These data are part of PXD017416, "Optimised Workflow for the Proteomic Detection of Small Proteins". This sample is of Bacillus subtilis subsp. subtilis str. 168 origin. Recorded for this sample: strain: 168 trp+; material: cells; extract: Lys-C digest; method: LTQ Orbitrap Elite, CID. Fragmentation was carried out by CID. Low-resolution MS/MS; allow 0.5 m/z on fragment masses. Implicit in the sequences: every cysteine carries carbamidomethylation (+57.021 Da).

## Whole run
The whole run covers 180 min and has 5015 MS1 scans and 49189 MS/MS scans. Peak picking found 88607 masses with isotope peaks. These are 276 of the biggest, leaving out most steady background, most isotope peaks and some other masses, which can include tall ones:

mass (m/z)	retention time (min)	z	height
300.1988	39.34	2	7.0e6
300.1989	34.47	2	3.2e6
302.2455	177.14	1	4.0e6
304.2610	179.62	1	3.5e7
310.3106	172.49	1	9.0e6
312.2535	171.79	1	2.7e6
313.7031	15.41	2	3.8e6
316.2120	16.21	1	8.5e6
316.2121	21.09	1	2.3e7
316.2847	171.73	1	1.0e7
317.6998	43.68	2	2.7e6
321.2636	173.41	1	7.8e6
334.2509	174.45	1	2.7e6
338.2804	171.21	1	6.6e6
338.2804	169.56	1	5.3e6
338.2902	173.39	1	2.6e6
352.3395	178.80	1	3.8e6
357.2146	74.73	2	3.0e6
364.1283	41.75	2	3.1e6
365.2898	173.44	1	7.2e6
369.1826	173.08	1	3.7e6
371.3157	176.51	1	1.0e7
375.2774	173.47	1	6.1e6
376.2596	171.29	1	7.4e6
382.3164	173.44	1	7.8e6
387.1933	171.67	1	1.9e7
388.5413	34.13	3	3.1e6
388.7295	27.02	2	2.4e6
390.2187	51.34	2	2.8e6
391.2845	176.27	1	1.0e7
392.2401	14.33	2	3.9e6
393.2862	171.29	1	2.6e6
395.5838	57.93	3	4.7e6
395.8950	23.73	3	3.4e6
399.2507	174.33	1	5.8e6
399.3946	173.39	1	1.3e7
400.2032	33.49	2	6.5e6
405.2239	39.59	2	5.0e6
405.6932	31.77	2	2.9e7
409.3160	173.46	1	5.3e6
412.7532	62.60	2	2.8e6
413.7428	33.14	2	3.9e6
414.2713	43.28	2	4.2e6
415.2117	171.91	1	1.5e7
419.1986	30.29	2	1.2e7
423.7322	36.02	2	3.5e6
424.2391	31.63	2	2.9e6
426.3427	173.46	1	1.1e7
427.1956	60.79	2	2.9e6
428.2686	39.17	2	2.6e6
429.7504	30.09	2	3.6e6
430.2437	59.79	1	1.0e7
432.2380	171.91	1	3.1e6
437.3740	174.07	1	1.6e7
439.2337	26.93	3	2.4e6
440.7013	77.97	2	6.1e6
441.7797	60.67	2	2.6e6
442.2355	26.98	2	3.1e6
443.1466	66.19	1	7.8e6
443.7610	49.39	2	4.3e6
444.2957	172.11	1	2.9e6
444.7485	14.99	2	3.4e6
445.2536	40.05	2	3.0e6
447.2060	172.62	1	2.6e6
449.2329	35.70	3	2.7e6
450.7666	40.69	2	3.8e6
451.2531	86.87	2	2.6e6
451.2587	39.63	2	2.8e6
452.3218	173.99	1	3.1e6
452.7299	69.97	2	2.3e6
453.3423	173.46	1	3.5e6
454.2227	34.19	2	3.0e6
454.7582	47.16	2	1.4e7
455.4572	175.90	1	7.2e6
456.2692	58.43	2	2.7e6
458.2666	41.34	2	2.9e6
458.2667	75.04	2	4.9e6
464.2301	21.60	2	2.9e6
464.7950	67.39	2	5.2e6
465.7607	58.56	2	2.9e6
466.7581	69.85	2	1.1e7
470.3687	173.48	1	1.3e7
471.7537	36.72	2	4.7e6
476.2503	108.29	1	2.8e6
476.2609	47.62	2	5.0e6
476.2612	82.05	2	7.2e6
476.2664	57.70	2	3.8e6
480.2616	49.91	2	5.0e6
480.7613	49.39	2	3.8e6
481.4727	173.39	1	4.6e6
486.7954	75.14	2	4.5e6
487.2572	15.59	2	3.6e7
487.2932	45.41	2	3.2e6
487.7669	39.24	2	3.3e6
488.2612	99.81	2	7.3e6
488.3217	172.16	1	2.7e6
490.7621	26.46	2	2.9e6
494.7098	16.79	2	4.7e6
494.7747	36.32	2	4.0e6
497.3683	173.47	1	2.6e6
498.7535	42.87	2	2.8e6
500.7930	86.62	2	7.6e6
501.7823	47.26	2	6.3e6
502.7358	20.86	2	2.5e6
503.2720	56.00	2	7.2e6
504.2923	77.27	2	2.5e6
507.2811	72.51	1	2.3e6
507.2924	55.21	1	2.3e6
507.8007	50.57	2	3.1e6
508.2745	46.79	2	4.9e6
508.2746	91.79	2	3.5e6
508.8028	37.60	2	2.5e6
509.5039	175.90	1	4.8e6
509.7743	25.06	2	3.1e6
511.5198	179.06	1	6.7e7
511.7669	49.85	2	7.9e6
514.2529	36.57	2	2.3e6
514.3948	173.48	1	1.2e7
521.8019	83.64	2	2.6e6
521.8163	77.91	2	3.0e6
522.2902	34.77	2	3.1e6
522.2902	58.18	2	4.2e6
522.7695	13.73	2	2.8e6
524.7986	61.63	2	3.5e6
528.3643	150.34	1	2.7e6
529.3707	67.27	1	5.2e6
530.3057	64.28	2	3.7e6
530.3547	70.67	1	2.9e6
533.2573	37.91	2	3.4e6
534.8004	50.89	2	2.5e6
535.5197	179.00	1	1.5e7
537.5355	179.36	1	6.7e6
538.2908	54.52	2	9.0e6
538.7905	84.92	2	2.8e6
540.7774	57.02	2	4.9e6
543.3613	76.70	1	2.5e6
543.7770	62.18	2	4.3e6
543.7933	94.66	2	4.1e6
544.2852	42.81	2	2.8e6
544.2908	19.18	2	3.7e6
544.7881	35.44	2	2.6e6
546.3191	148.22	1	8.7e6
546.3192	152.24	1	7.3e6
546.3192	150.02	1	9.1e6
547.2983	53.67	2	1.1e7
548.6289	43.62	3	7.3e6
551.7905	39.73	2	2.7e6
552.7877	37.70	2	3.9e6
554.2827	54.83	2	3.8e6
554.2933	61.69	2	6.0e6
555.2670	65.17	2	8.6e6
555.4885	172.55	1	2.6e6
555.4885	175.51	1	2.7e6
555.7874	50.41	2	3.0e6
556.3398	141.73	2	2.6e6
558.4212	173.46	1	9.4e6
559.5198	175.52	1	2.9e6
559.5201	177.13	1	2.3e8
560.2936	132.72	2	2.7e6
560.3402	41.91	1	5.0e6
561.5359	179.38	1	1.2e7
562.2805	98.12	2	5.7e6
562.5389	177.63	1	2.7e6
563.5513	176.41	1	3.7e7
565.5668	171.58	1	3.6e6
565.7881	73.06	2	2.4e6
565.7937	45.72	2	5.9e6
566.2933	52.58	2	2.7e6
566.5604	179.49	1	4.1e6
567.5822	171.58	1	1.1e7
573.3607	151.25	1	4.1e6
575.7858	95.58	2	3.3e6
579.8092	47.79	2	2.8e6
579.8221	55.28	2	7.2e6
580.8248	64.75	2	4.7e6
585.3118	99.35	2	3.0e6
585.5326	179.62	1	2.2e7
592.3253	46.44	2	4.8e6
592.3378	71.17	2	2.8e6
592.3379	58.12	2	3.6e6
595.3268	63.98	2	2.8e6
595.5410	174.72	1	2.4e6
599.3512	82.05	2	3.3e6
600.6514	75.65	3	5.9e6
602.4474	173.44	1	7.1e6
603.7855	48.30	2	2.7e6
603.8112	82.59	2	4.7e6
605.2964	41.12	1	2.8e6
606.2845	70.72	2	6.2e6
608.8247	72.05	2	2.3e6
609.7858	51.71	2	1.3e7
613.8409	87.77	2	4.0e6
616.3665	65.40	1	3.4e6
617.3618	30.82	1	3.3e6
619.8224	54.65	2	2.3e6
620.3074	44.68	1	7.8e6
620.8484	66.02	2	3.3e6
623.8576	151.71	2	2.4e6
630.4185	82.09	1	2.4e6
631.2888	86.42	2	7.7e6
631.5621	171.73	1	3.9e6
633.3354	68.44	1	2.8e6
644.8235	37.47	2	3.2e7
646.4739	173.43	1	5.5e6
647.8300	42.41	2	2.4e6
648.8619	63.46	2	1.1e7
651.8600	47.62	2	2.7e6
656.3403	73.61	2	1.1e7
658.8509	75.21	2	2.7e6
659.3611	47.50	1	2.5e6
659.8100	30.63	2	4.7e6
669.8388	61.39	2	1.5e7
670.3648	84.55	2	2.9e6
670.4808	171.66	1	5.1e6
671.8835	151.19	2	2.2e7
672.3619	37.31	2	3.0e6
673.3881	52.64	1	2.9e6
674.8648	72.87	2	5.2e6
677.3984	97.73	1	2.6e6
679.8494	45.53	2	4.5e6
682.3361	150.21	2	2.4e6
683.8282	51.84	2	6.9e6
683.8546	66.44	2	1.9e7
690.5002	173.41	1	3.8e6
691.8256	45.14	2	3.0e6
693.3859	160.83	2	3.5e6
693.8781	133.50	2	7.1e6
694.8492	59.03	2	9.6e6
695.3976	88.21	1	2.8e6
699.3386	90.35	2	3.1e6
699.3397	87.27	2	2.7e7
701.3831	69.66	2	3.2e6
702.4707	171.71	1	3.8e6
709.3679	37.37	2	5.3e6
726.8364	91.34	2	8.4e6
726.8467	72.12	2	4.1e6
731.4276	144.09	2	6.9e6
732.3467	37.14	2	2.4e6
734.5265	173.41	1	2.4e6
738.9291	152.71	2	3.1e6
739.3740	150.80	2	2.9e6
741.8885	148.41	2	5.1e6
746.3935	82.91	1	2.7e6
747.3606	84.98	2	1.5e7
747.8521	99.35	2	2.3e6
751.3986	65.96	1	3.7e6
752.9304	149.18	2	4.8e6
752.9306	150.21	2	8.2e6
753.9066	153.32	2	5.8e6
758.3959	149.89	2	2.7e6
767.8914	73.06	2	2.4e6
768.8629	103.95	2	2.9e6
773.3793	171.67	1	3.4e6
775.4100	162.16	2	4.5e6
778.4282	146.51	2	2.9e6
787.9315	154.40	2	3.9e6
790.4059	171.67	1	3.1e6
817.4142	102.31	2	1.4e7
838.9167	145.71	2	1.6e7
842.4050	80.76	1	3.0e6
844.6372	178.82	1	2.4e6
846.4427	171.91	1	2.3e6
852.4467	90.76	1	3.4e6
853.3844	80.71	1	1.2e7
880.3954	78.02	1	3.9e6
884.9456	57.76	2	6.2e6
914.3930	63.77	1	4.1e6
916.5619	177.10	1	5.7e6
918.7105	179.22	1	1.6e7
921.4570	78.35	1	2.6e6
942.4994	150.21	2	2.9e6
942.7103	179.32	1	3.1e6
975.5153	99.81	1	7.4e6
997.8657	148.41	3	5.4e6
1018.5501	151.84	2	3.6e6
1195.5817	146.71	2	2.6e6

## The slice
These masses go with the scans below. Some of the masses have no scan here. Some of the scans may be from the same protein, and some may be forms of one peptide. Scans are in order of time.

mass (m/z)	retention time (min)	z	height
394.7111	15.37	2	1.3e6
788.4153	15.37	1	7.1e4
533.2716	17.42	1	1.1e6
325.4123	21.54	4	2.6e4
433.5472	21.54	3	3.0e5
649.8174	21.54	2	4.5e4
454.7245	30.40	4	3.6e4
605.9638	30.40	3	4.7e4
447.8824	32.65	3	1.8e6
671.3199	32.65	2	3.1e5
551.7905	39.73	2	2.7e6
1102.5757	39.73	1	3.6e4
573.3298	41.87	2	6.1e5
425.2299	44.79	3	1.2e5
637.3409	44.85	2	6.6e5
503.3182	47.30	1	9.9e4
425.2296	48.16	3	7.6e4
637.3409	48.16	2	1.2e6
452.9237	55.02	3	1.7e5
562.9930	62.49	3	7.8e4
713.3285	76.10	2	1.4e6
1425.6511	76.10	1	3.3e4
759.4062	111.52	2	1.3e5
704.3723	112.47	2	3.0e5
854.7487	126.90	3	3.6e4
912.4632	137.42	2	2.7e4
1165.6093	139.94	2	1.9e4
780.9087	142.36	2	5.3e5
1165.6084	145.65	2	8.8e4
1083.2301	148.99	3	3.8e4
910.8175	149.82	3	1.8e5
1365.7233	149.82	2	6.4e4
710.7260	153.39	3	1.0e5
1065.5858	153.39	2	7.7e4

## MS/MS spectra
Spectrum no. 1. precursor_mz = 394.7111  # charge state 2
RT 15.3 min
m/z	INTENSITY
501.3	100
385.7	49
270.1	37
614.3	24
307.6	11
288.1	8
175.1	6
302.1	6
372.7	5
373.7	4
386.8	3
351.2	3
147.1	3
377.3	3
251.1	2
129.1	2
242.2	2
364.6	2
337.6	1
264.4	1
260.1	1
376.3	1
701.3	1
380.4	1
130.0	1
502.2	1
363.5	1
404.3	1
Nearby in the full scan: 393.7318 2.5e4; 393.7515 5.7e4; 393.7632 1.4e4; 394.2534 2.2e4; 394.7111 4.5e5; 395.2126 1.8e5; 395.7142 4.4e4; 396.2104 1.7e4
Sequence: SSIPAADK (confidence 0.99)
Assignments: {"175.1": "b2", "251.1": "y5(2+)", "270.1": "b3-H2O", "288.1": "b3", "307.6": "y6(2+)", "351.2": "y7(2+)", "385.7": "prec-H2O(2+)", "501.3": "y5", "502.2": "y5 13C", "614.3": "y6"}

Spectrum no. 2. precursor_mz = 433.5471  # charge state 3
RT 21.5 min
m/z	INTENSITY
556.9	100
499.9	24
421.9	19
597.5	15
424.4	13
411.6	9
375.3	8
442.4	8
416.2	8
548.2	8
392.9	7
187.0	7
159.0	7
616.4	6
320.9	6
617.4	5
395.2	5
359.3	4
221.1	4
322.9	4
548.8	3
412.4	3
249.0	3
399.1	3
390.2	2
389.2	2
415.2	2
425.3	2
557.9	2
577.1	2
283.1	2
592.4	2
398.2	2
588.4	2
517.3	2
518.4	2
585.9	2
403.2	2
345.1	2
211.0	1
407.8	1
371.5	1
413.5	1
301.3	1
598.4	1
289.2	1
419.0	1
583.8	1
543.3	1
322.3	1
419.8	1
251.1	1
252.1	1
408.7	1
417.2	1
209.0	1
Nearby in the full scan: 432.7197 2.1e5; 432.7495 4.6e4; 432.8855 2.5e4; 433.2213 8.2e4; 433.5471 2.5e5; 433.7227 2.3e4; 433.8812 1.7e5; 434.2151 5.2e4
Sequence: DANDVCAHIRK (confidence 0.99)
Assignments: {"159.0": "a2", "187.0": "b2", "392.9": "y6(2+)", "416.2": "y3 or b4", "442.4": "y7(2+) or b8(2+)", "499.9": "y8(2+)", "556.9": "y9(2+)"}

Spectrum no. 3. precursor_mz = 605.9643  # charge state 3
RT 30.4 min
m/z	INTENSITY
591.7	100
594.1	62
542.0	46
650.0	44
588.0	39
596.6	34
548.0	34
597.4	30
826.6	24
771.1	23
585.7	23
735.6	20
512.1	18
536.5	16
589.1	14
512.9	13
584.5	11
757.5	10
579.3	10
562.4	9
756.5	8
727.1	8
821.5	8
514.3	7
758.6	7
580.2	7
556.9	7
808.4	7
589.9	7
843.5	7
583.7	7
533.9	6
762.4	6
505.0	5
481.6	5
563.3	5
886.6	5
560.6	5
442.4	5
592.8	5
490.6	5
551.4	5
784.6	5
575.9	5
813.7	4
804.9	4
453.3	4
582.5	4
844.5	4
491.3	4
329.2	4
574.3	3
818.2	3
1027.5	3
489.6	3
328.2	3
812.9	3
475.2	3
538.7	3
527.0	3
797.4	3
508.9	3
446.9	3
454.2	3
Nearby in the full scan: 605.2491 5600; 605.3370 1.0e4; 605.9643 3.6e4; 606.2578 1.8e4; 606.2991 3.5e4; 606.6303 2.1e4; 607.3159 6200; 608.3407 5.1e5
Sequence: SSTAK[Carbamyl]DANDVCAHIRK (confidence 0.85)
Assignments: {"329.2": "b4-H2O", "536.5": "y4-NH3", "548.0": "y14(3+) or y9-H2O(2+)", "556.9": "y9(2+)", "588.0": "b11-H2O(2+)", "596.6": "b11(2+)", "650.0": "y11(2+)", "735.6": "y12(2+)", "757.5": "b14(2+)", "771.1": "y13(2+)", "784.6": "y6", "821.5": "y14(2+)", "826.6": "b15-H2O(2+)"}

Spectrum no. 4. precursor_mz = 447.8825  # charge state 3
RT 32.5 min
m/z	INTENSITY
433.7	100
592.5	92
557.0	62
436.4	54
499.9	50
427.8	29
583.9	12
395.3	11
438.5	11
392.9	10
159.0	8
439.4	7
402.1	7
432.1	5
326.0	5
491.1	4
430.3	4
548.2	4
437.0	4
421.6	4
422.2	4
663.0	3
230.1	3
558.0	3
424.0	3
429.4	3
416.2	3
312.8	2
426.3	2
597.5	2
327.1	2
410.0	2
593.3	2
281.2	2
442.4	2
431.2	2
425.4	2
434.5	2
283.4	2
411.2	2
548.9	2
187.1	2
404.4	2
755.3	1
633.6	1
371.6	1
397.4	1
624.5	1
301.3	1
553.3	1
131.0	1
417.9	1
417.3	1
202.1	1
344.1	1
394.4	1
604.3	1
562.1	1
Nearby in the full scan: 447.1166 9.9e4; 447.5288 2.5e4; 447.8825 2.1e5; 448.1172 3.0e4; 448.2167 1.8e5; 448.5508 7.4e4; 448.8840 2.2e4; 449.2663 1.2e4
Relative to scan 2, this peptide measures about 43.01 Da heavier. The peaks in common include that scan's y6(2+), y8(2+) and y9(2+). Shifted by that mass: scan 2's b2 to 230.1.
Sequence: [Carbamyl]-DANDVCAHIRK (confidence 0.75)
Assignments: {"159.0": "b1", "230.1": "b2", "312.8": "y5(2+)", "326.0": "b3-H2O", "392.9": "y6(2+)", "395.3": "b7(2+) or y10(3+)", "416.2": "y3", "499.9": "y8(2+)", "557.0": "y9(2+)", "592.5": "y10(2+)"}

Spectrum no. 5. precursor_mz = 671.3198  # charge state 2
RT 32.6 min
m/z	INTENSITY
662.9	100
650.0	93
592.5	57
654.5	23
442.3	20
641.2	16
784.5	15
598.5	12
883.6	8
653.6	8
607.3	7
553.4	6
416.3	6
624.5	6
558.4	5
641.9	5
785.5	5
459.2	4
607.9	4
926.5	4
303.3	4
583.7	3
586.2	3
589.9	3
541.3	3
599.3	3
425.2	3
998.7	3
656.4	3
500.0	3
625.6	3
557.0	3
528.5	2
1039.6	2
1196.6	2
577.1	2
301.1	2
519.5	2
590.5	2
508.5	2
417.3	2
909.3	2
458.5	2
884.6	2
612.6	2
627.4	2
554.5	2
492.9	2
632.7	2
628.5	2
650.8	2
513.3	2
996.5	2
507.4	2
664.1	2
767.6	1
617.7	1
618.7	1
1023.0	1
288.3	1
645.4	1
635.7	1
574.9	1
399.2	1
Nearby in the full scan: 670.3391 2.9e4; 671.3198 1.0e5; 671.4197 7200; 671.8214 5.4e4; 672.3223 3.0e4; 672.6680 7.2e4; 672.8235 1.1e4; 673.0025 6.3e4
Sequence: [Carbamyl]-DANDVCAHIRK (confidence 0.90)
Assignments: {"303.3": "y2", "416.3": "y3", "417.3": "y3 13C", "442.3": "y7(2+) or b4-NH3", "459.2": "b4", "500.0": "y8(2+)", "541.3": "b5-NH3", "553.4": "y4", "554.5": "y4 13C", "557.0": "y9(2+)", "558.4": "b5", "592.5": "y10(2+)", "598.5": "b10(2+)", "624.5": "y5", "625.6": "y5 13C", "784.5": "y6", "785.5": "y6 13C", "883.6": "y7", "884.6": "y7 13C", "926.5": "b8", "998.7": "y8", "1039.6": "b9"}

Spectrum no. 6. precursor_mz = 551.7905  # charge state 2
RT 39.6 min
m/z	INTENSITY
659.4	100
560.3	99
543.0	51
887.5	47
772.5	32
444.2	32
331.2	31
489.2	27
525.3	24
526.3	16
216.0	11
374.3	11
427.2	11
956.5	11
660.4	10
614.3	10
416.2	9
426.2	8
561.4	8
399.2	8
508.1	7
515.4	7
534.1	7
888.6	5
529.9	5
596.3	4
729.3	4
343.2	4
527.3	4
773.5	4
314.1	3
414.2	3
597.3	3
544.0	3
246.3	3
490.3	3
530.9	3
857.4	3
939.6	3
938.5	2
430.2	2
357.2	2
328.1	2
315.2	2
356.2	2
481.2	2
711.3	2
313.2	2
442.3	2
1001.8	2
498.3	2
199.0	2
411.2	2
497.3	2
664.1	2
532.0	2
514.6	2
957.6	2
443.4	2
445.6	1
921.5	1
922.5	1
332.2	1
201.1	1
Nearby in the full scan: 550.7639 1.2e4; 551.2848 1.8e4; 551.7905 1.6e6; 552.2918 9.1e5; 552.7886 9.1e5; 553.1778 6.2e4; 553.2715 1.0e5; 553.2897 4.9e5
Sequence: TNDLVADQVK (confidence 0.99)
Assignments: {"199.0": "b2-NH3", "216.0": "b2", "246.3": "y2", "313.2": "b3-H2O", "314.1": "b3-NH3", "331.2": "b3", "356.2": "y3-H2O", "357.2": "y3-NH3", "374.3": "y3", "416.2": "a4", "426.2": "b4-H2O", "427.2": "b4-NH3", "444.2": "b4", "489.2": "y4", "490.3": "y4 13C", "515.4": "a5", "525.3": "b5-H2O", "543.0": "prec-H2O(2+)", "560.3": "y5", "561.4": "y5 13C", "596.3": "b6-H2O", "614.3": "b6", "659.4": "y6", "660.4": "y6 13C", "711.3": "b7-H2O", "729.3": "b7", "772.5": "y7", "773.5": "y7 13C", "857.4": "b8", "887.5": "y8", "888.6": "y8 13C", "938.5": "b9-H2O", "956.5": "b9", "957.6": "b9 13C"}

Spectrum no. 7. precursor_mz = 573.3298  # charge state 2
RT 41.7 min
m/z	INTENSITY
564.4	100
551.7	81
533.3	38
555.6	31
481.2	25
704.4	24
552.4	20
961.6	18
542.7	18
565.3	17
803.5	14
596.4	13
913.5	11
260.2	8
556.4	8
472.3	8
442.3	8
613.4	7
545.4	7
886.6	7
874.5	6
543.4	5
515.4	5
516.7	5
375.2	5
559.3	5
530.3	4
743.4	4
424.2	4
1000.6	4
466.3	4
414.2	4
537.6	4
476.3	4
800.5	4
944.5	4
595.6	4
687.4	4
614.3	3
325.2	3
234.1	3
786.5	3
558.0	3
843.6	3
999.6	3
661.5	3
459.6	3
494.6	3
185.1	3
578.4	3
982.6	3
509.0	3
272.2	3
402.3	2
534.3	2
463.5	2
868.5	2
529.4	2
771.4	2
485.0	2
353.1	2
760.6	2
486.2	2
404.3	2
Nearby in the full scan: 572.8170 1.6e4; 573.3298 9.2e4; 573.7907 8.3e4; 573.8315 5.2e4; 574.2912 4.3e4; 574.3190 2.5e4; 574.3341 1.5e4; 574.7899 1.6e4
Sequence: LASAVK[Carbamyl]GTDLK (confidence 0.90)
Assignments: {"185.1": "b2", "260.2": "y2", "272.2": "b3", "325.2": "b4-H2O", "375.2": "y3", "402.3": "y7(2+)", "414.2": "a5", "442.3": "b5", "476.3": "y4", "481.2": "y9(2+)", "515.4": "y5-H2O", "533.3": "y5", "534.3": "y5 13C", "564.4": "prec-H2O(2+)", "596.4": "b6-NH3", "613.4": "b6", "614.3": "b6 13C", "687.4": "y6-NH3", "704.4": "y6", "771.4": "b8", "786.5": "y7-NH3", "803.5": "y7", "868.5": "b9-H2O", "874.5": "y8", "886.6": "b9", "944.5": "y9-NH3", "961.6": "y9", "982.6": "b10-NH3", "999.6": "b10"}

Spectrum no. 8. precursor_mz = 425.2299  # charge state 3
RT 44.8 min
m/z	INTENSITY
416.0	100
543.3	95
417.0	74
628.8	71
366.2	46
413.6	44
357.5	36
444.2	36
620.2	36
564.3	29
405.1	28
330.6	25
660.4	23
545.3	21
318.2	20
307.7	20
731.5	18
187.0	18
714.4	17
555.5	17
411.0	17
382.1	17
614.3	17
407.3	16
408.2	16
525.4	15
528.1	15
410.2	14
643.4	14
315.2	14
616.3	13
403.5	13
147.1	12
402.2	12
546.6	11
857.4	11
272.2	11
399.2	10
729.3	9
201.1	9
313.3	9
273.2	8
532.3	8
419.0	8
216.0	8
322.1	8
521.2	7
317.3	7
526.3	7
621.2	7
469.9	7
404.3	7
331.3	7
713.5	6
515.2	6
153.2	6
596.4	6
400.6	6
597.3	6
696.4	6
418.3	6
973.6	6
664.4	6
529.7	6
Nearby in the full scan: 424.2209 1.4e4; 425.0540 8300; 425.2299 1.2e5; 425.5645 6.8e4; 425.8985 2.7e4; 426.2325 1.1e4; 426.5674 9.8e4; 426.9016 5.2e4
Against scan 6, the neutral mass is about 171.10 Da heavier. Shared peaks include scan 6's b2, b4, b6, b7 and b8. Moved by the same mass: scan 6's y3 to 545.3 (y4 here), y4 to 660.4 (y5 here), y5 to 731.5 (y6 here).
Sequence: TNDLVADQVK[Carbamyl]K (confidence 0.90)
Assignments: {"147.1": "y1", "216.0": "b2", "272.2": "b5(2+)", "307.7": "b6(2+)", "315.2": "y8(3+)", "318.2": "y2", "330.6": "y5(2+)", "366.2": "y6(2+)", "399.2": "y3-H2O", "416.0": "y7(2+)", "444.2": "b4", "469.9": "b9-H2O(2+)", "529.7": "y9(2+)", "543.3": "b5", "545.3": "y4", "555.5": "b10-H2O(2+)", "564.3": "b10(2+)", "596.4": "b6-H2O", "614.3": "b6", "643.4": "y5-NH3", "660.4": "y5", "713.5": "y6-H2O", "714.4": "y6-NH3", "729.3": "b7", "731.5": "y6", "857.4": "b8"}

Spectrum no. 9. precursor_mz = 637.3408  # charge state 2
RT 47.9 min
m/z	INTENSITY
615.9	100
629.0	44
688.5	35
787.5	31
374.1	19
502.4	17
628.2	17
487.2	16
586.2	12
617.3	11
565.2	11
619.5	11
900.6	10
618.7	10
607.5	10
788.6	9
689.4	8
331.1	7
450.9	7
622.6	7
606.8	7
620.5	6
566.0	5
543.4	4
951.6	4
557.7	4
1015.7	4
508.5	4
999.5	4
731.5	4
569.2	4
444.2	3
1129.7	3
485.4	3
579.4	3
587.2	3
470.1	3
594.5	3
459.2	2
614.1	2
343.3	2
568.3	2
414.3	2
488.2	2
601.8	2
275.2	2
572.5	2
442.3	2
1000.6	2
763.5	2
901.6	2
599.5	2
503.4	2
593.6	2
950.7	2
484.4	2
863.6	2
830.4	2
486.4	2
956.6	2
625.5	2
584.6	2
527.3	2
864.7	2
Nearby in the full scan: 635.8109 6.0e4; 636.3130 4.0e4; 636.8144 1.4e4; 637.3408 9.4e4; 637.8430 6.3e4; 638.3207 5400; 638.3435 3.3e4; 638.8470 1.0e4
Sequence: [Carbamyl]-TNDLVADQVKK (confidence 0.85)
Assignments: {"275.2": "y2", "374.1": "b3", "459.2": "a4", "470.1": "b4-NH3", "485.4": "y4-NH3", "487.2": "b4", "488.2": "b4 13C", "502.4": "y4", "503.4": "y4 13C", "508.5": "y9(2+)", "565.2": "y10(2+)", "568.3": "b5-H2O", "569.2": "b5-NH3", "586.2": "b5", "587.2": "b5 13C", "599.5": "y5-H2O", "617.3": "y5", "628.2": "prec-H2O(2+)", "688.5": "y6", "689.4": "y6 13C", "787.5": "y7", "788.6": "y7 13C", "900.6": "y8", "901.6": "y8 13C", "999.5": "b9", "1000.6": "b9 13C", "1015.7": "y9", "1129.7": "y10"}

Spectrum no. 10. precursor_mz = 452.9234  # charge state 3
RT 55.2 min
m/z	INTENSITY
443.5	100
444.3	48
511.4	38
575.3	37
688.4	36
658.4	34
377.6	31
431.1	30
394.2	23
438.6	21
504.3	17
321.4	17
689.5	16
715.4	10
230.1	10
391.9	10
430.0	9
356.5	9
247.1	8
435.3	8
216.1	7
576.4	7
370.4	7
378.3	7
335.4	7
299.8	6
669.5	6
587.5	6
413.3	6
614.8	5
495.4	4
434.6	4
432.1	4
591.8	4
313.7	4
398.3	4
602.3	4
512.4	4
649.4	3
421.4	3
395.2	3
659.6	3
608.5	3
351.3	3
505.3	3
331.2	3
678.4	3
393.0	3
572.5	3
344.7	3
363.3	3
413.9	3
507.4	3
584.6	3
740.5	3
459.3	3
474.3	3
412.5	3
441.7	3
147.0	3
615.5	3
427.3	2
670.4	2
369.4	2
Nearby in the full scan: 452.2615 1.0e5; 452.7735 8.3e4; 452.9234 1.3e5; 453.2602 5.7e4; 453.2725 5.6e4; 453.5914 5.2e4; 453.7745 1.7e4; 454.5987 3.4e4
Sequence: [Carbamyl]-MRKPIIAGNWK (confidence 0.65)
Assignments: {"230.1": "b3(2+)", "331.2": "b2", "391.9": "b6(2+)", "431.1": "a3", "459.3": "b3", "504.3": "y4", "505.3": "y4 13C", "575.3": "y5", "576.4": "y5 13C", "669.5": "b5", "670.4": "b5 13C", "688.4": "y6", "689.5": "y6 13C"}

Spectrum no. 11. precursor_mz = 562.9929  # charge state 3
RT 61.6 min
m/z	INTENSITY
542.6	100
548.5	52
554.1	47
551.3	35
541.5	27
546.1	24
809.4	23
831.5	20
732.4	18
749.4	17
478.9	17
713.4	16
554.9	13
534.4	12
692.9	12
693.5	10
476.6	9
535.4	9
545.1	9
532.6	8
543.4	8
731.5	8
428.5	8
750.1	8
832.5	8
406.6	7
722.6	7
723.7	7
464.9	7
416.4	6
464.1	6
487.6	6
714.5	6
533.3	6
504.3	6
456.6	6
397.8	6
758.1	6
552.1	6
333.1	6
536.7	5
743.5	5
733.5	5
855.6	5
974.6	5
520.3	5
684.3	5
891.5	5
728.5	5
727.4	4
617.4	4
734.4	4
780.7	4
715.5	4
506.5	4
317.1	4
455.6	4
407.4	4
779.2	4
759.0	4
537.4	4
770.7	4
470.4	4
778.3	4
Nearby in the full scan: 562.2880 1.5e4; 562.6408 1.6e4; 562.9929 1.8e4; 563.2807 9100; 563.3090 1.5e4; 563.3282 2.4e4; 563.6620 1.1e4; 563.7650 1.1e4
Sequence: no confident match

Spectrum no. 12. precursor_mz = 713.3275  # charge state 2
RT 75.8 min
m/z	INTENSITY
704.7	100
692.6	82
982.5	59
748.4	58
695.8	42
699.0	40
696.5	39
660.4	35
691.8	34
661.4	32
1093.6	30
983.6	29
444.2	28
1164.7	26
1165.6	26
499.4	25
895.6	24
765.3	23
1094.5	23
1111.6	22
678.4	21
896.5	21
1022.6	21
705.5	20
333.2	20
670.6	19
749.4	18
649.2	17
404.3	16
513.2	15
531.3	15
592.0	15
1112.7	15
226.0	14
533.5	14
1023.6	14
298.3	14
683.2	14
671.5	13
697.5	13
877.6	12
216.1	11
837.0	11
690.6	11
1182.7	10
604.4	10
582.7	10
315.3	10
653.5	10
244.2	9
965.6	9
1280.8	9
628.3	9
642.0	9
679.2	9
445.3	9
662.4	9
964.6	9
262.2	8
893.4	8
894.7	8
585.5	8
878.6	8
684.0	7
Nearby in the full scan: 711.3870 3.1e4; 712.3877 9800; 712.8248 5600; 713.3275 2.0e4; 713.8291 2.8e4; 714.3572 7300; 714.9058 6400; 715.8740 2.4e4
Sequence: [Carbamyl]-TVAESFSQEAADK (confidence 0.85)
Assignments: {"216.1": "a2", "244.2": "b2", "262.2": "y2", "315.3": "b3", "333.2": "y3", "404.3": "y4", "444.2": "b4", "445.3": "b4 13C", "513.2": "b5-H2O", "531.3": "b5", "533.5": "y5", "592.0": "y11(2+)", "660.4": "b6-H2O", "661.4": "y6", "662.4": "y6 13C", "678.4": "b6", "679.2": "b6 13C", "704.7": "prec-H2O(2+)", "748.4": "y7", "749.4": "y7 13C", "765.3": "b7", "893.4": "b8", "895.6": "y8", "982.5": "y9", "983.6": "y9 13C", "1022.6": "b9", "1023.6": "b9 13C", "1093.6": "b10", "1111.6": "y10", "1112.7": "y10 13C", "1164.7": "b11", "1182.7": "y11"}

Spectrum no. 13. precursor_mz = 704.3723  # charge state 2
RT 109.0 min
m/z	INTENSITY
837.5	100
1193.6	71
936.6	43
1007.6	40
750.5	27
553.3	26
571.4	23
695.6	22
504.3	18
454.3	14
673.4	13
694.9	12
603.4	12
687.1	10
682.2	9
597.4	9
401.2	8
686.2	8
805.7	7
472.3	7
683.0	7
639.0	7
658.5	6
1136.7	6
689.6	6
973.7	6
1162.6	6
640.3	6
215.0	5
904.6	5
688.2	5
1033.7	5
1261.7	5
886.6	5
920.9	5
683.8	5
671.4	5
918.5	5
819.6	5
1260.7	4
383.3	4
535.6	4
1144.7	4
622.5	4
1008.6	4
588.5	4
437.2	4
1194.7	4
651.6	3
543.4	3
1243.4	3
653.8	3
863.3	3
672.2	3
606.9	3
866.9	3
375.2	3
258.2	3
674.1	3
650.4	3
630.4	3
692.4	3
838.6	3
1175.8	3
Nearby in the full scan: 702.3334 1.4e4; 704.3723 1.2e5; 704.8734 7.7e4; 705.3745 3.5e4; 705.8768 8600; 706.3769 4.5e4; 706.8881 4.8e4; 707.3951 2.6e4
Sequence: TLGEAVSFVEEVK (confidence 0.99)
Assignments: {"375.2": "y3", "383.3": "b4-H2O", "401.2": "b4", "454.3": "b5-H2O", "472.3": "b5", "504.3": "y4", "543.4": "a6", "553.3": "b6-H2O", "571.4": "b6", "597.4": "y11(2+)", "603.4": "y5", "630.4": "a7", "640.3": "b7-H2O", "658.5": "b7", "695.6": "prec-H2O(2+)", "750.5": "y6", "819.6": "y7-H2O", "837.5": "y7", "838.6": "y7 13C", "886.6": "b9-H2O", "904.6": "b9", "918.5": "y8-H2O", "936.6": "y8", "1007.6": "y9", "1008.6": "y9 13C", "1033.7": "b10", "1136.7": "y10", "1144.7": "b11-H2O", "1162.6": "b11", "1175.8": "y11-H2O", "1193.6": "y11", "1194.7": "y11 13C", "1261.7": "b12"}

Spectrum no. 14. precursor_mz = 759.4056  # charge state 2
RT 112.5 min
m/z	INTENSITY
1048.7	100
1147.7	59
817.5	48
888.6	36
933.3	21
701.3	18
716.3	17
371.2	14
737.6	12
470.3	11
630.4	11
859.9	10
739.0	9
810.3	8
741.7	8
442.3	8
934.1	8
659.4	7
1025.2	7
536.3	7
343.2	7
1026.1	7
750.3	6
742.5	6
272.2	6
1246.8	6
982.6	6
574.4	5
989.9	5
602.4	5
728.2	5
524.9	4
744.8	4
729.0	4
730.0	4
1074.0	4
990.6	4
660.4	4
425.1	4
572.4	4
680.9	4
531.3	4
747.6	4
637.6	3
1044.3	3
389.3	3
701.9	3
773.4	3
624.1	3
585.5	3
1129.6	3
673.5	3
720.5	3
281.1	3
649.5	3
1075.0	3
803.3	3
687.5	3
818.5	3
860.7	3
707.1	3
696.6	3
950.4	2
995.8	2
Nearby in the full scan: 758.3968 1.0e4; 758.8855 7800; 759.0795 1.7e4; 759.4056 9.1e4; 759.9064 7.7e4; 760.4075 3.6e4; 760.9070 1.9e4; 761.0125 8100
Sequence: AEAVVCAPALFLEK (confidence 0.99)
Assignments: {"272.2": "b3", "343.2": "a4", "371.2": "b4", "389.3": "y3", "442.3": "a5", "470.3": "b5", "524.9": "y9(2+)", "536.3": "y4", "574.4": "y10(2+)", "602.4": "a6", "630.4": "b6", "649.5": "y5", "659.4": "y12(2+)", "701.3": "b7", "720.5": "y6", "817.5": "y7", "818.5": "y7 13C", "888.6": "y8", "982.6": "b10", "1048.7": "y9", "1147.7": "y10", "1246.8": "y11"}

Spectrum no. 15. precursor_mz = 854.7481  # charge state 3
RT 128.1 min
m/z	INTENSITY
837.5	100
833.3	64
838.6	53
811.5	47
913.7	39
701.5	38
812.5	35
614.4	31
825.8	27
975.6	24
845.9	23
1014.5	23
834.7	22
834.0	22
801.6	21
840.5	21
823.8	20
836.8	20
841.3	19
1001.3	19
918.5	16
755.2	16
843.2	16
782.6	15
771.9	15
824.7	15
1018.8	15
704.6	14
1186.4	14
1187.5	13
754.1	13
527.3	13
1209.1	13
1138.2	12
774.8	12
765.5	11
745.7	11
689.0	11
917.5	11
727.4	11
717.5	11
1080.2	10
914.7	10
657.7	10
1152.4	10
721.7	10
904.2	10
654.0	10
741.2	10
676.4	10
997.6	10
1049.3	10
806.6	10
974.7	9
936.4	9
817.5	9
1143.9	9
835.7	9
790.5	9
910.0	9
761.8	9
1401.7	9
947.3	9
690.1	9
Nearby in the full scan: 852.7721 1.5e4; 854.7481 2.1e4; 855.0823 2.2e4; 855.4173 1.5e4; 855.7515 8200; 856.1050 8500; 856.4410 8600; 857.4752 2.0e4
Sequence: [Carbamyl]-VGAQNMHFEESGAFTGEISPVALK (confidence 0.30)
Assignments: {"527.3": "y5", "614.4": "y6", "689.0": "y14(2+)", "701.5": "b13(2+)", "727.4": "y7", "774.8": "b14(2+)", "825.8": "b15(2+)", "913.7": "y9", "914.7": "y9 13C", "918.5": "b17(2+)", "997.6": "y10-NH3", "1014.5": "y10", "1018.8": "b19(2+)", "1152.4": "b22(2+)", "1186.4": "b10", "1401.7": "b13"}

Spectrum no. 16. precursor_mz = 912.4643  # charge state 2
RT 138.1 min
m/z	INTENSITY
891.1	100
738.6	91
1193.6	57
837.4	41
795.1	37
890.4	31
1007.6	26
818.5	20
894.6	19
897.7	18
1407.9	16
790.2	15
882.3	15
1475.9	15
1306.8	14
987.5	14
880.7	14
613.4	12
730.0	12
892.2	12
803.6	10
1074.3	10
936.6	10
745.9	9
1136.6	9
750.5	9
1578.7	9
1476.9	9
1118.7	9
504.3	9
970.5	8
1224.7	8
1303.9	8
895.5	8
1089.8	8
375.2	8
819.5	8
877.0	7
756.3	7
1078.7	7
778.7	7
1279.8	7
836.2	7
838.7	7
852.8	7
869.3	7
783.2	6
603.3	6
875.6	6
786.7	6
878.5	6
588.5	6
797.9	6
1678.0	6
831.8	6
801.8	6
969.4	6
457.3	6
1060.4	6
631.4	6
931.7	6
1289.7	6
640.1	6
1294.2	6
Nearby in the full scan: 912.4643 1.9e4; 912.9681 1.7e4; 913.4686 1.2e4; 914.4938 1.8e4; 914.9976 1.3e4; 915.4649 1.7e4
Sequence: MNK[Carbamyl]TLGEAVSFVEEVK (confidence 0.45) or [Carbamyl]-MNKTLGEAVSFVEEVK (confidence 0.45)
Assignments, taking the likeliest candidate: {"375.2": "y3", "504.3": "y4", "588.5": "y11-H2O(2+)", "613.4": "b5-H2O", "631.4": "b5", "750.5": "y6", "790.2": "y14(2+) or b14(2+)", "837.4": "y7", "936.6": "y8", "969.4": "b9-H2O", "970.5": "b9-NH3", "987.5": "b9", "1007.6": "y9", "1074.3": "b10", "1118.7": "y10-H2O", "1136.6": "y10", "1193.6": "y11", "1289.7": "y12-NH3", "1306.8": "y12", "1407.9": "y13", "1578.7": "b14 or y14", "1678.0": "b15"}

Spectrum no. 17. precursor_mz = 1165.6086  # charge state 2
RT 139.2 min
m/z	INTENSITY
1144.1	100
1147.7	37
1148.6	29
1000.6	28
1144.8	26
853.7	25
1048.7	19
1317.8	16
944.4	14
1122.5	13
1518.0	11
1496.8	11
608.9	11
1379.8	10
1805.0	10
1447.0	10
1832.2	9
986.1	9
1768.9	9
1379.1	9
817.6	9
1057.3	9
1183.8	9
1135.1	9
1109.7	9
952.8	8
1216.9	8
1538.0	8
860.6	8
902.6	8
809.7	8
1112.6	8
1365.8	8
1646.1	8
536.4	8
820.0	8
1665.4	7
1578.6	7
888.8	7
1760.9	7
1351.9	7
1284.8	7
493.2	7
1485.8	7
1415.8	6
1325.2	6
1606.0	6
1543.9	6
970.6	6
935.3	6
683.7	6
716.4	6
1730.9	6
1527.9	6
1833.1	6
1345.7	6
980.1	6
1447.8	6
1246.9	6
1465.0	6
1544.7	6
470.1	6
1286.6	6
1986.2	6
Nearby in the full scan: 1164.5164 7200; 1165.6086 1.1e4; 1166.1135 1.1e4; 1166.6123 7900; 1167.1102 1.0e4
Relative to scan 14, this peptide measures about 812.41 Da heavier. The peaks in common include scan 14's y4, y7, y8, y9, y10 and y11. Moved by the same mass: scan 14's b4 to 1183.8 (b12 here).
Sequence: [Carbamyl]-SSIPAADKAEAVVCAPALFLEK (confidence 0.80)
Assignments: {"536.4": "y4", "817.6": "y7", "888.8": "y8", "1000.6": "y19(2+)", "1048.7": "y9", "1057.3": "y20(2+)", "1147.7": "y10", "1148.6": "y10 13C", "1183.8": "b12", "1246.9": "y11", "1317.8": "y12", "1447.0": "y13", "1447.8": "y13 13C", "1485.8": "a15", "1496.8": "b15-NH3", "1518.0": "y14", "1646.1": "y15", "1832.2": "y17", "1833.1": "y17 13C"}

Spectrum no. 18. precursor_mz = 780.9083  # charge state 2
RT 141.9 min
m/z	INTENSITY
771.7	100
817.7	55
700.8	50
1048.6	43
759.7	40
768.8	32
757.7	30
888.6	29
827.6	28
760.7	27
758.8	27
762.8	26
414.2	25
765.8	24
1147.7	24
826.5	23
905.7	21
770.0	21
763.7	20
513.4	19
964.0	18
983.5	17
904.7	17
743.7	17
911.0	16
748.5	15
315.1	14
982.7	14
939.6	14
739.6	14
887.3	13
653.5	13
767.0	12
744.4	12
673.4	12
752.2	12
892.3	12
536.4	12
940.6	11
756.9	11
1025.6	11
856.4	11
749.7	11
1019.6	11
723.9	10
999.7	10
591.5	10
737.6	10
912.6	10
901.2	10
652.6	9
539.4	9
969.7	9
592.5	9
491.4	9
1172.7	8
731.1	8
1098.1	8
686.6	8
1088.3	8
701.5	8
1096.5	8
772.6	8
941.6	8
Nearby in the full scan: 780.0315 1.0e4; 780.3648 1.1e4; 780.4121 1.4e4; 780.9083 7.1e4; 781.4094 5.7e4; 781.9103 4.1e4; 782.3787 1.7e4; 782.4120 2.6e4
Compared with scan 14, this peptide measures about 43.01 Da heavier. Recurring here: that scan's y4, y7, y8, y9 and y10. Moved by the same mass: that scan's b3 to 315.1, b4 to 414.2, b5 to 513.4, b6 to 673.4, b10 to 1025.6.
Sequence: [Carbamyl]-AEAVVCAPALFLEK (confidence 0.85)
Assignments: {"315.1": "b3", "414.2": "b4", "513.4": "b5", "536.4": "y4", "673.4": "b6", "771.7": "prec-H2O(2+)", "817.7": "y7", "888.6": "y8", "912.6": "b9", "1025.6": "b10", "1048.6": "y9", "1147.7": "y10", "1172.7": "b11"}

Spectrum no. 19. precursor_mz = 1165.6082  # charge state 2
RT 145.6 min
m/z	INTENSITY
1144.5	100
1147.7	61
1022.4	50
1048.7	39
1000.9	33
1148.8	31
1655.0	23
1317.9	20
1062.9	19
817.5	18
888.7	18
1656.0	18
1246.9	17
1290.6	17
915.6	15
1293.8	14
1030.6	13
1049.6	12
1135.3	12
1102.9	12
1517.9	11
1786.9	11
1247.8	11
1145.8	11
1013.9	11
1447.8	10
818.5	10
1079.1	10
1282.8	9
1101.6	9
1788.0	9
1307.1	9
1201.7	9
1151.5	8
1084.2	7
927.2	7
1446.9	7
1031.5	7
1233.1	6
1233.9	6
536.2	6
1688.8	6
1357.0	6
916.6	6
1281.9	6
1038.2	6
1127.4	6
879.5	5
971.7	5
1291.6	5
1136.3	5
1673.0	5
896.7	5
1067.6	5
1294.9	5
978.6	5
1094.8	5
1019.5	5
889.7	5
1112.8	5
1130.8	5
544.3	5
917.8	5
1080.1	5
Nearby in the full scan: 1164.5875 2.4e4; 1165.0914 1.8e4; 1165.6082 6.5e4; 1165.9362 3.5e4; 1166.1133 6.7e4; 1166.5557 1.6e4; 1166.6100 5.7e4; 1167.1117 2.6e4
Against scan 18, this peptide measures about 769.40 Da heavier. The peaks in common include that scan's y8, y9 and y10. Shifted by that mass: that scan's b5 to 1282.8 (b13 here).
Sequence: [Carbamyl]-SSIPAADKAEAVVCAPALFLEK (confidence 0.55) or SSIPAADK[Carbamyl]AEAVVCAPALFLEK (confidence 0.30)
Assignments, taking the likeliest candidate: {"888.7": "y8", "889.7": "y8 13C", "971.7": "b19(2+)", "1000.9": "y19(2+)", "1048.7": "y9", "1049.6": "y9 13C", "1067.6": "b11-NH3", "1130.8": "y10-NH3", "1147.7": "y10", "1148.8": "y10 13C", "1246.9": "y11", "1247.8": "y11 13C", "1282.8": "b13", "1317.9": "y12", "1446.9": "y13", "1517.9": "y14"}

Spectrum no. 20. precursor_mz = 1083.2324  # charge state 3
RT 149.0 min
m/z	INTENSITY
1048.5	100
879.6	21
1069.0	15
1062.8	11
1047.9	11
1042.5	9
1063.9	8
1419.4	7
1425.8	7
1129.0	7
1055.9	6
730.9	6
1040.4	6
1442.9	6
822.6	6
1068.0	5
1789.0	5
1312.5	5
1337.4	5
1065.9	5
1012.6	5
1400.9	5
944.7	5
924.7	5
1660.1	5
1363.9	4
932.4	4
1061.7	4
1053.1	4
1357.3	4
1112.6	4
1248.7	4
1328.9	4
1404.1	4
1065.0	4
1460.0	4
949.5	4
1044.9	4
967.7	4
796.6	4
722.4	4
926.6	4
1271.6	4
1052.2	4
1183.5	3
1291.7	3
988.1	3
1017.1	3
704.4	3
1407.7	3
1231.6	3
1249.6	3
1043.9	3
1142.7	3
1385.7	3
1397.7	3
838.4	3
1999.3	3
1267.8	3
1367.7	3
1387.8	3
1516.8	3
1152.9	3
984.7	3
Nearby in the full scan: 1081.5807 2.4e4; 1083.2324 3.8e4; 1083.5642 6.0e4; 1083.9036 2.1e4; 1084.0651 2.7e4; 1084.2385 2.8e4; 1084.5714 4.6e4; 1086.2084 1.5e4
Sequence: GLAGLSEEQVAASVIAYEPIWAIGTGK[Carbamyl]SSTAK (confidence 0.35)
Assignments: {"822.6": "y8", "879.6": "y9", "984.7": "b10", "1061.7": "y20(2+)", "1425.8": "b15", "1442.9": "y14-NH3", "1460.0": "y14", "1660.1": "b17", "1789.0": "b18", "1999.3": "b20"}

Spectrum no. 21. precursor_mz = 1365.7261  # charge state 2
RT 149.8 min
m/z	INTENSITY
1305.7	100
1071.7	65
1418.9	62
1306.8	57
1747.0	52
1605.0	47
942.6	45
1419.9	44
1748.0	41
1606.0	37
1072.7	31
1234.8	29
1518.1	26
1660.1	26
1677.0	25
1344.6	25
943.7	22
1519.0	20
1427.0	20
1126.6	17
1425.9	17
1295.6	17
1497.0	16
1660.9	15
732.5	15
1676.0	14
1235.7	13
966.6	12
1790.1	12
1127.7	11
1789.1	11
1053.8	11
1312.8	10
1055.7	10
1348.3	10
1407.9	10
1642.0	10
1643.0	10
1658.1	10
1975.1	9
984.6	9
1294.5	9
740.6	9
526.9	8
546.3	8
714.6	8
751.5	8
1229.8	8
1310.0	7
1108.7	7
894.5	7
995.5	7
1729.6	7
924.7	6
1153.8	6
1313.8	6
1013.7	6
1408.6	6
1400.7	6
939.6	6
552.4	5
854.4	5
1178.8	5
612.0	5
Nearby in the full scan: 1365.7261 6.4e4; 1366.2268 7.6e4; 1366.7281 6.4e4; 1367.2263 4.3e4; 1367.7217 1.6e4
Sequence: GLAGLSEEQVAASVIAYEPIWAIGTGK (confidence 0.90)
Assignments: {"546.3": "y6", "732.5": "y7", "924.7": "y9-H2O", "942.6": "y9", "943.7": "y9 13C", "966.6": "b10-H2O", "984.6": "b10", "1055.7": "b11", "1071.7": "y10", "1072.7": "y10 13C", "1108.7": "b12-H2O", "1126.6": "b12", "1127.7": "b12 13C", "1234.8": "y11", "1235.7": "y11 13C", "1305.7": "y12", "1306.8": "y12 13C", "1312.8": "b14", "1313.8": "b14 13C", "1400.7": "y13-H2O", "1407.9": "b15-H2O", "1418.9": "y13", "1419.9": "y13 13C", "1425.9": "b15", "1427.0": "b15 13C", "1497.0": "b16", "1605.0": "y15", "1606.0": "y15 13C", "1642.0": "b17-H2O", "1660.1": "b17", "1660.9": "b17 13C", "1676.0": "y16", "1747.0": "y17", "1748.0": "y17 13C", "1789.1": "b18", "1790.1": "b18 13C"}

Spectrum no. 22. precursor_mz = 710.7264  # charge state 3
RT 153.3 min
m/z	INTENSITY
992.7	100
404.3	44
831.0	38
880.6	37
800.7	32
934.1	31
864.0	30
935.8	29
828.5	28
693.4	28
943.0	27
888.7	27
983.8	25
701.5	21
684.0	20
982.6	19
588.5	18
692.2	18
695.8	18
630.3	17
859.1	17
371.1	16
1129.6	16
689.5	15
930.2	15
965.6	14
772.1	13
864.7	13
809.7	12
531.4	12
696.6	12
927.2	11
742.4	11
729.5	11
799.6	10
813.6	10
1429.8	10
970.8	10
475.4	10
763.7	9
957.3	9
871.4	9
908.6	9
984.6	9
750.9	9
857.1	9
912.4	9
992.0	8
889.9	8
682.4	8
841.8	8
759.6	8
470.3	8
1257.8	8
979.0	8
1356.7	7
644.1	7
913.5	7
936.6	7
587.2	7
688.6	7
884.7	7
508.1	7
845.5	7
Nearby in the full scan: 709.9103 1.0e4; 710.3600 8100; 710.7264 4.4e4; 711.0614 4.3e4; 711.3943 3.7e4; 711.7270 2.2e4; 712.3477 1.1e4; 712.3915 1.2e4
Relative to scan 14, this peptide measures about 612.36 Da heavier. Recurring here: scan 14's b4, b5, b6, b7 and b10. Moved by the same mass, divided by the ion's charge: that scan's y7 to 1429.8 (y13 here), y9(2+) to 831.0 (y15(2+) here), y10(2+) to 880.6 (y16(2+) here), y12(2+) to 965.6 (y18(2+) here).
Sequence: AEAVVCAPALFLEK[Carbamyl]LASAVK (confidence 0.90)
Assignments: {"371.1": "b4", "404.3": "y4", "470.3": "b5", "475.4": "y5", "588.5": "y6", "630.3": "b6", "644.1": "y18(3+)", "701.5": "b7", "750.9": "y14(2+)", "759.6": "y7", "772.1": "b14(2+)", "828.5": "b15(2+)", "831.0": "y15(2+)", "864.0": "b16(2+)", "880.6": "y16(2+)", "888.7": "y8", "889.9": "y8 13C", "930.2": "y17(2+)", "934.1": "b18-H2O(2+)", "943.0": "b18(2+)", "965.6": "y18(2+)", "982.6": "b10", "983.8": "b19-H2O(2+) or y9-H2O", "992.7": "b19(2+)", "1129.6": "b11", "1429.8": "y13"}

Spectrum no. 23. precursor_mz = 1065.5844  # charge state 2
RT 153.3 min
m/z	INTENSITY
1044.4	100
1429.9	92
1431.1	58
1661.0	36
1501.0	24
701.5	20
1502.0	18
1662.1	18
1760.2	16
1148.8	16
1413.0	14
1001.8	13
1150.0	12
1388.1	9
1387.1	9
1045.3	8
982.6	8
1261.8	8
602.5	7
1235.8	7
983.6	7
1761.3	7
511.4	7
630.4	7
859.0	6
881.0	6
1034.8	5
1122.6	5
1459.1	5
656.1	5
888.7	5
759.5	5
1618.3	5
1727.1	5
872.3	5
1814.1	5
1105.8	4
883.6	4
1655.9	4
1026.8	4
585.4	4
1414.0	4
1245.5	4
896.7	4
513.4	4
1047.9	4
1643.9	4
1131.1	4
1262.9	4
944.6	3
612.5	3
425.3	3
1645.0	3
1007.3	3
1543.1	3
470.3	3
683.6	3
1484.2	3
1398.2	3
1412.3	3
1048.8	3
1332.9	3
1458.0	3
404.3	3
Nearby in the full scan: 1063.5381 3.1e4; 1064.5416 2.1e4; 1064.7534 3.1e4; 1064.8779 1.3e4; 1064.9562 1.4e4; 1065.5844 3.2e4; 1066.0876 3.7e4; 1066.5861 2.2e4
Same neutral mass as scan 22, at another charge and at about the same time. The peaks in common include that scan's b5, b6, b7, b10, y4, y7, y8 and y13.
Sequence: AEAVVCAPALFLEK[Carbamyl]LASAVK (confidence 0.90)
Assignments: {"404.3": "y4", "470.3": "b5", "602.5": "a6", "612.5": "b6-H2O", "630.4": "b6", "701.5": "b7", "759.5": "y7", "888.7": "y8", "982.6": "b10", "1001.8": "y9", "1148.8": "y10", "1150.0": "y10 13C", "1261.8": "y11", "1262.9": "y11 13C", "1332.9": "y12", "1413.0": "y13-NH3", "1414.0": "y13-NH3 13C", "1429.9": "y13", "1431.1": "y13 13C", "1501.0": "y14", "1502.0": "y14 13C", "1643.9": "y15-NH3", "1645.0": "y15-NH3 13C", "1655.9": "b15", "1661.0": "y15", "1662.1": "y15 13C", "1727.1": "b16", "1760.2": "y16", "1761.3": "y16 13C", "1814.1": "b17"}

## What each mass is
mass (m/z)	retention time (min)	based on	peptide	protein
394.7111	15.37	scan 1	SSIPAADK	tpiA
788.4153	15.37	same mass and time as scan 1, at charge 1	SSIPAADK	tpiA
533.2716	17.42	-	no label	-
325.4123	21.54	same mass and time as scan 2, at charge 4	DANDVCAHIRK	tpiA
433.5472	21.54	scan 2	DANDVCAHIRK	tpiA
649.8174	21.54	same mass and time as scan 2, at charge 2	DANDVCAHIRK	tpiA
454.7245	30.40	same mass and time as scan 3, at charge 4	SSTAK[Carbamyl]DANDVCAHIRK	tpiA
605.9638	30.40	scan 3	SSTAK[Carbamyl]DANDVCAHIRK	tpiA
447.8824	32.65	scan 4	[Carbamyl]-DANDVCAHIRK (uncertain)	tpiA, if the peptide is right
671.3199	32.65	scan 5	[Carbamyl]-DANDVCAHIRK	tpiA
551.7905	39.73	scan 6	TNDLVADQVK	tpiA
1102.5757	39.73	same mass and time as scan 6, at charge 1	TNDLVADQVK	tpiA
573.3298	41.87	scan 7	LASAVK[Carbamyl]GTDLK	tpiA
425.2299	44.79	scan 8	TNDLVADQVK[Carbamyl]K	tpiA
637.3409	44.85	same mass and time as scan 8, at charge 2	TNDLVADQVK[Carbamyl]K	tpiA
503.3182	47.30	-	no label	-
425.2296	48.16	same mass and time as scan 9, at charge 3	[Carbamyl]-TNDLVADQVKK	tpiA
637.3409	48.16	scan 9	[Carbamyl]-TNDLVADQVKK	tpiA
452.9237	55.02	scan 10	[Carbamyl]-MRKPIIAGNWK (uncertain)	tpiA, if the peptide is right
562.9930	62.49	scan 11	no label	-
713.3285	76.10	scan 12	[Carbamyl]-TVAESFSQEAADK	tpiA
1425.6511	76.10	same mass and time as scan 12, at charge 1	[Carbamyl]-TVAESFSQEAADK	tpiA
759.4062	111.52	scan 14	AEAVVCAPALFLEK	tpiA
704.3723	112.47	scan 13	TLGEAVSFVEEVK	tpiA
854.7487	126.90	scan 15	[Carbamyl]-VGAQNMHFEESGAFTGEISPVALK (only a guess)	tpiA, if the peptide is right
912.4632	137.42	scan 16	MNK[Carbamyl]TLGEAVSFVEEVK (site uncertain)	tpiA
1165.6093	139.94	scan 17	[Carbamyl]-SSIPAADKAEAVVCAPALFLEK (uncertain)	tpiA, if the peptide is right
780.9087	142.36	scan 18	[Carbamyl]-AEAVVCAPALFLEK	tpiA
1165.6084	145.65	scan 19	[Carbamyl]-SSIPAADKAEAVVCAPALFLEK (site uncertain)	tpiA
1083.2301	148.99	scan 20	GLAGLSEEQVAASVIAYEPIWAIGTGK[Carbamyl]SSTAK (only a guess)	tpiA, if the peptide is right
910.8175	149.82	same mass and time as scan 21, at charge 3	GLAGLSEEQVAASVIAYEPIWAIGTGK	tpiA
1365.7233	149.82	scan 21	GLAGLSEEQVAASVIAYEPIWAIGTGK	tpiA
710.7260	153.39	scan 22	AEAVVCAPALFLEK[Carbamyl]LASAVK	tpiA
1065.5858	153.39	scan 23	AEAVVCAPALFLEK[Carbamyl]LASAVK	tpiA

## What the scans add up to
- Scans 1, 2, 3, 5, 6, 7, 8, 9, 12, 13, 14, 16, 18, 19, 21, 22 and 23: 13 peptides of Triosephosphate isomerase (tpiA, P27876). These scans cover residues 12-60 and 139-205 of its 253 residues. Scans 4, 10, 15, 17 and 20 may belong here too.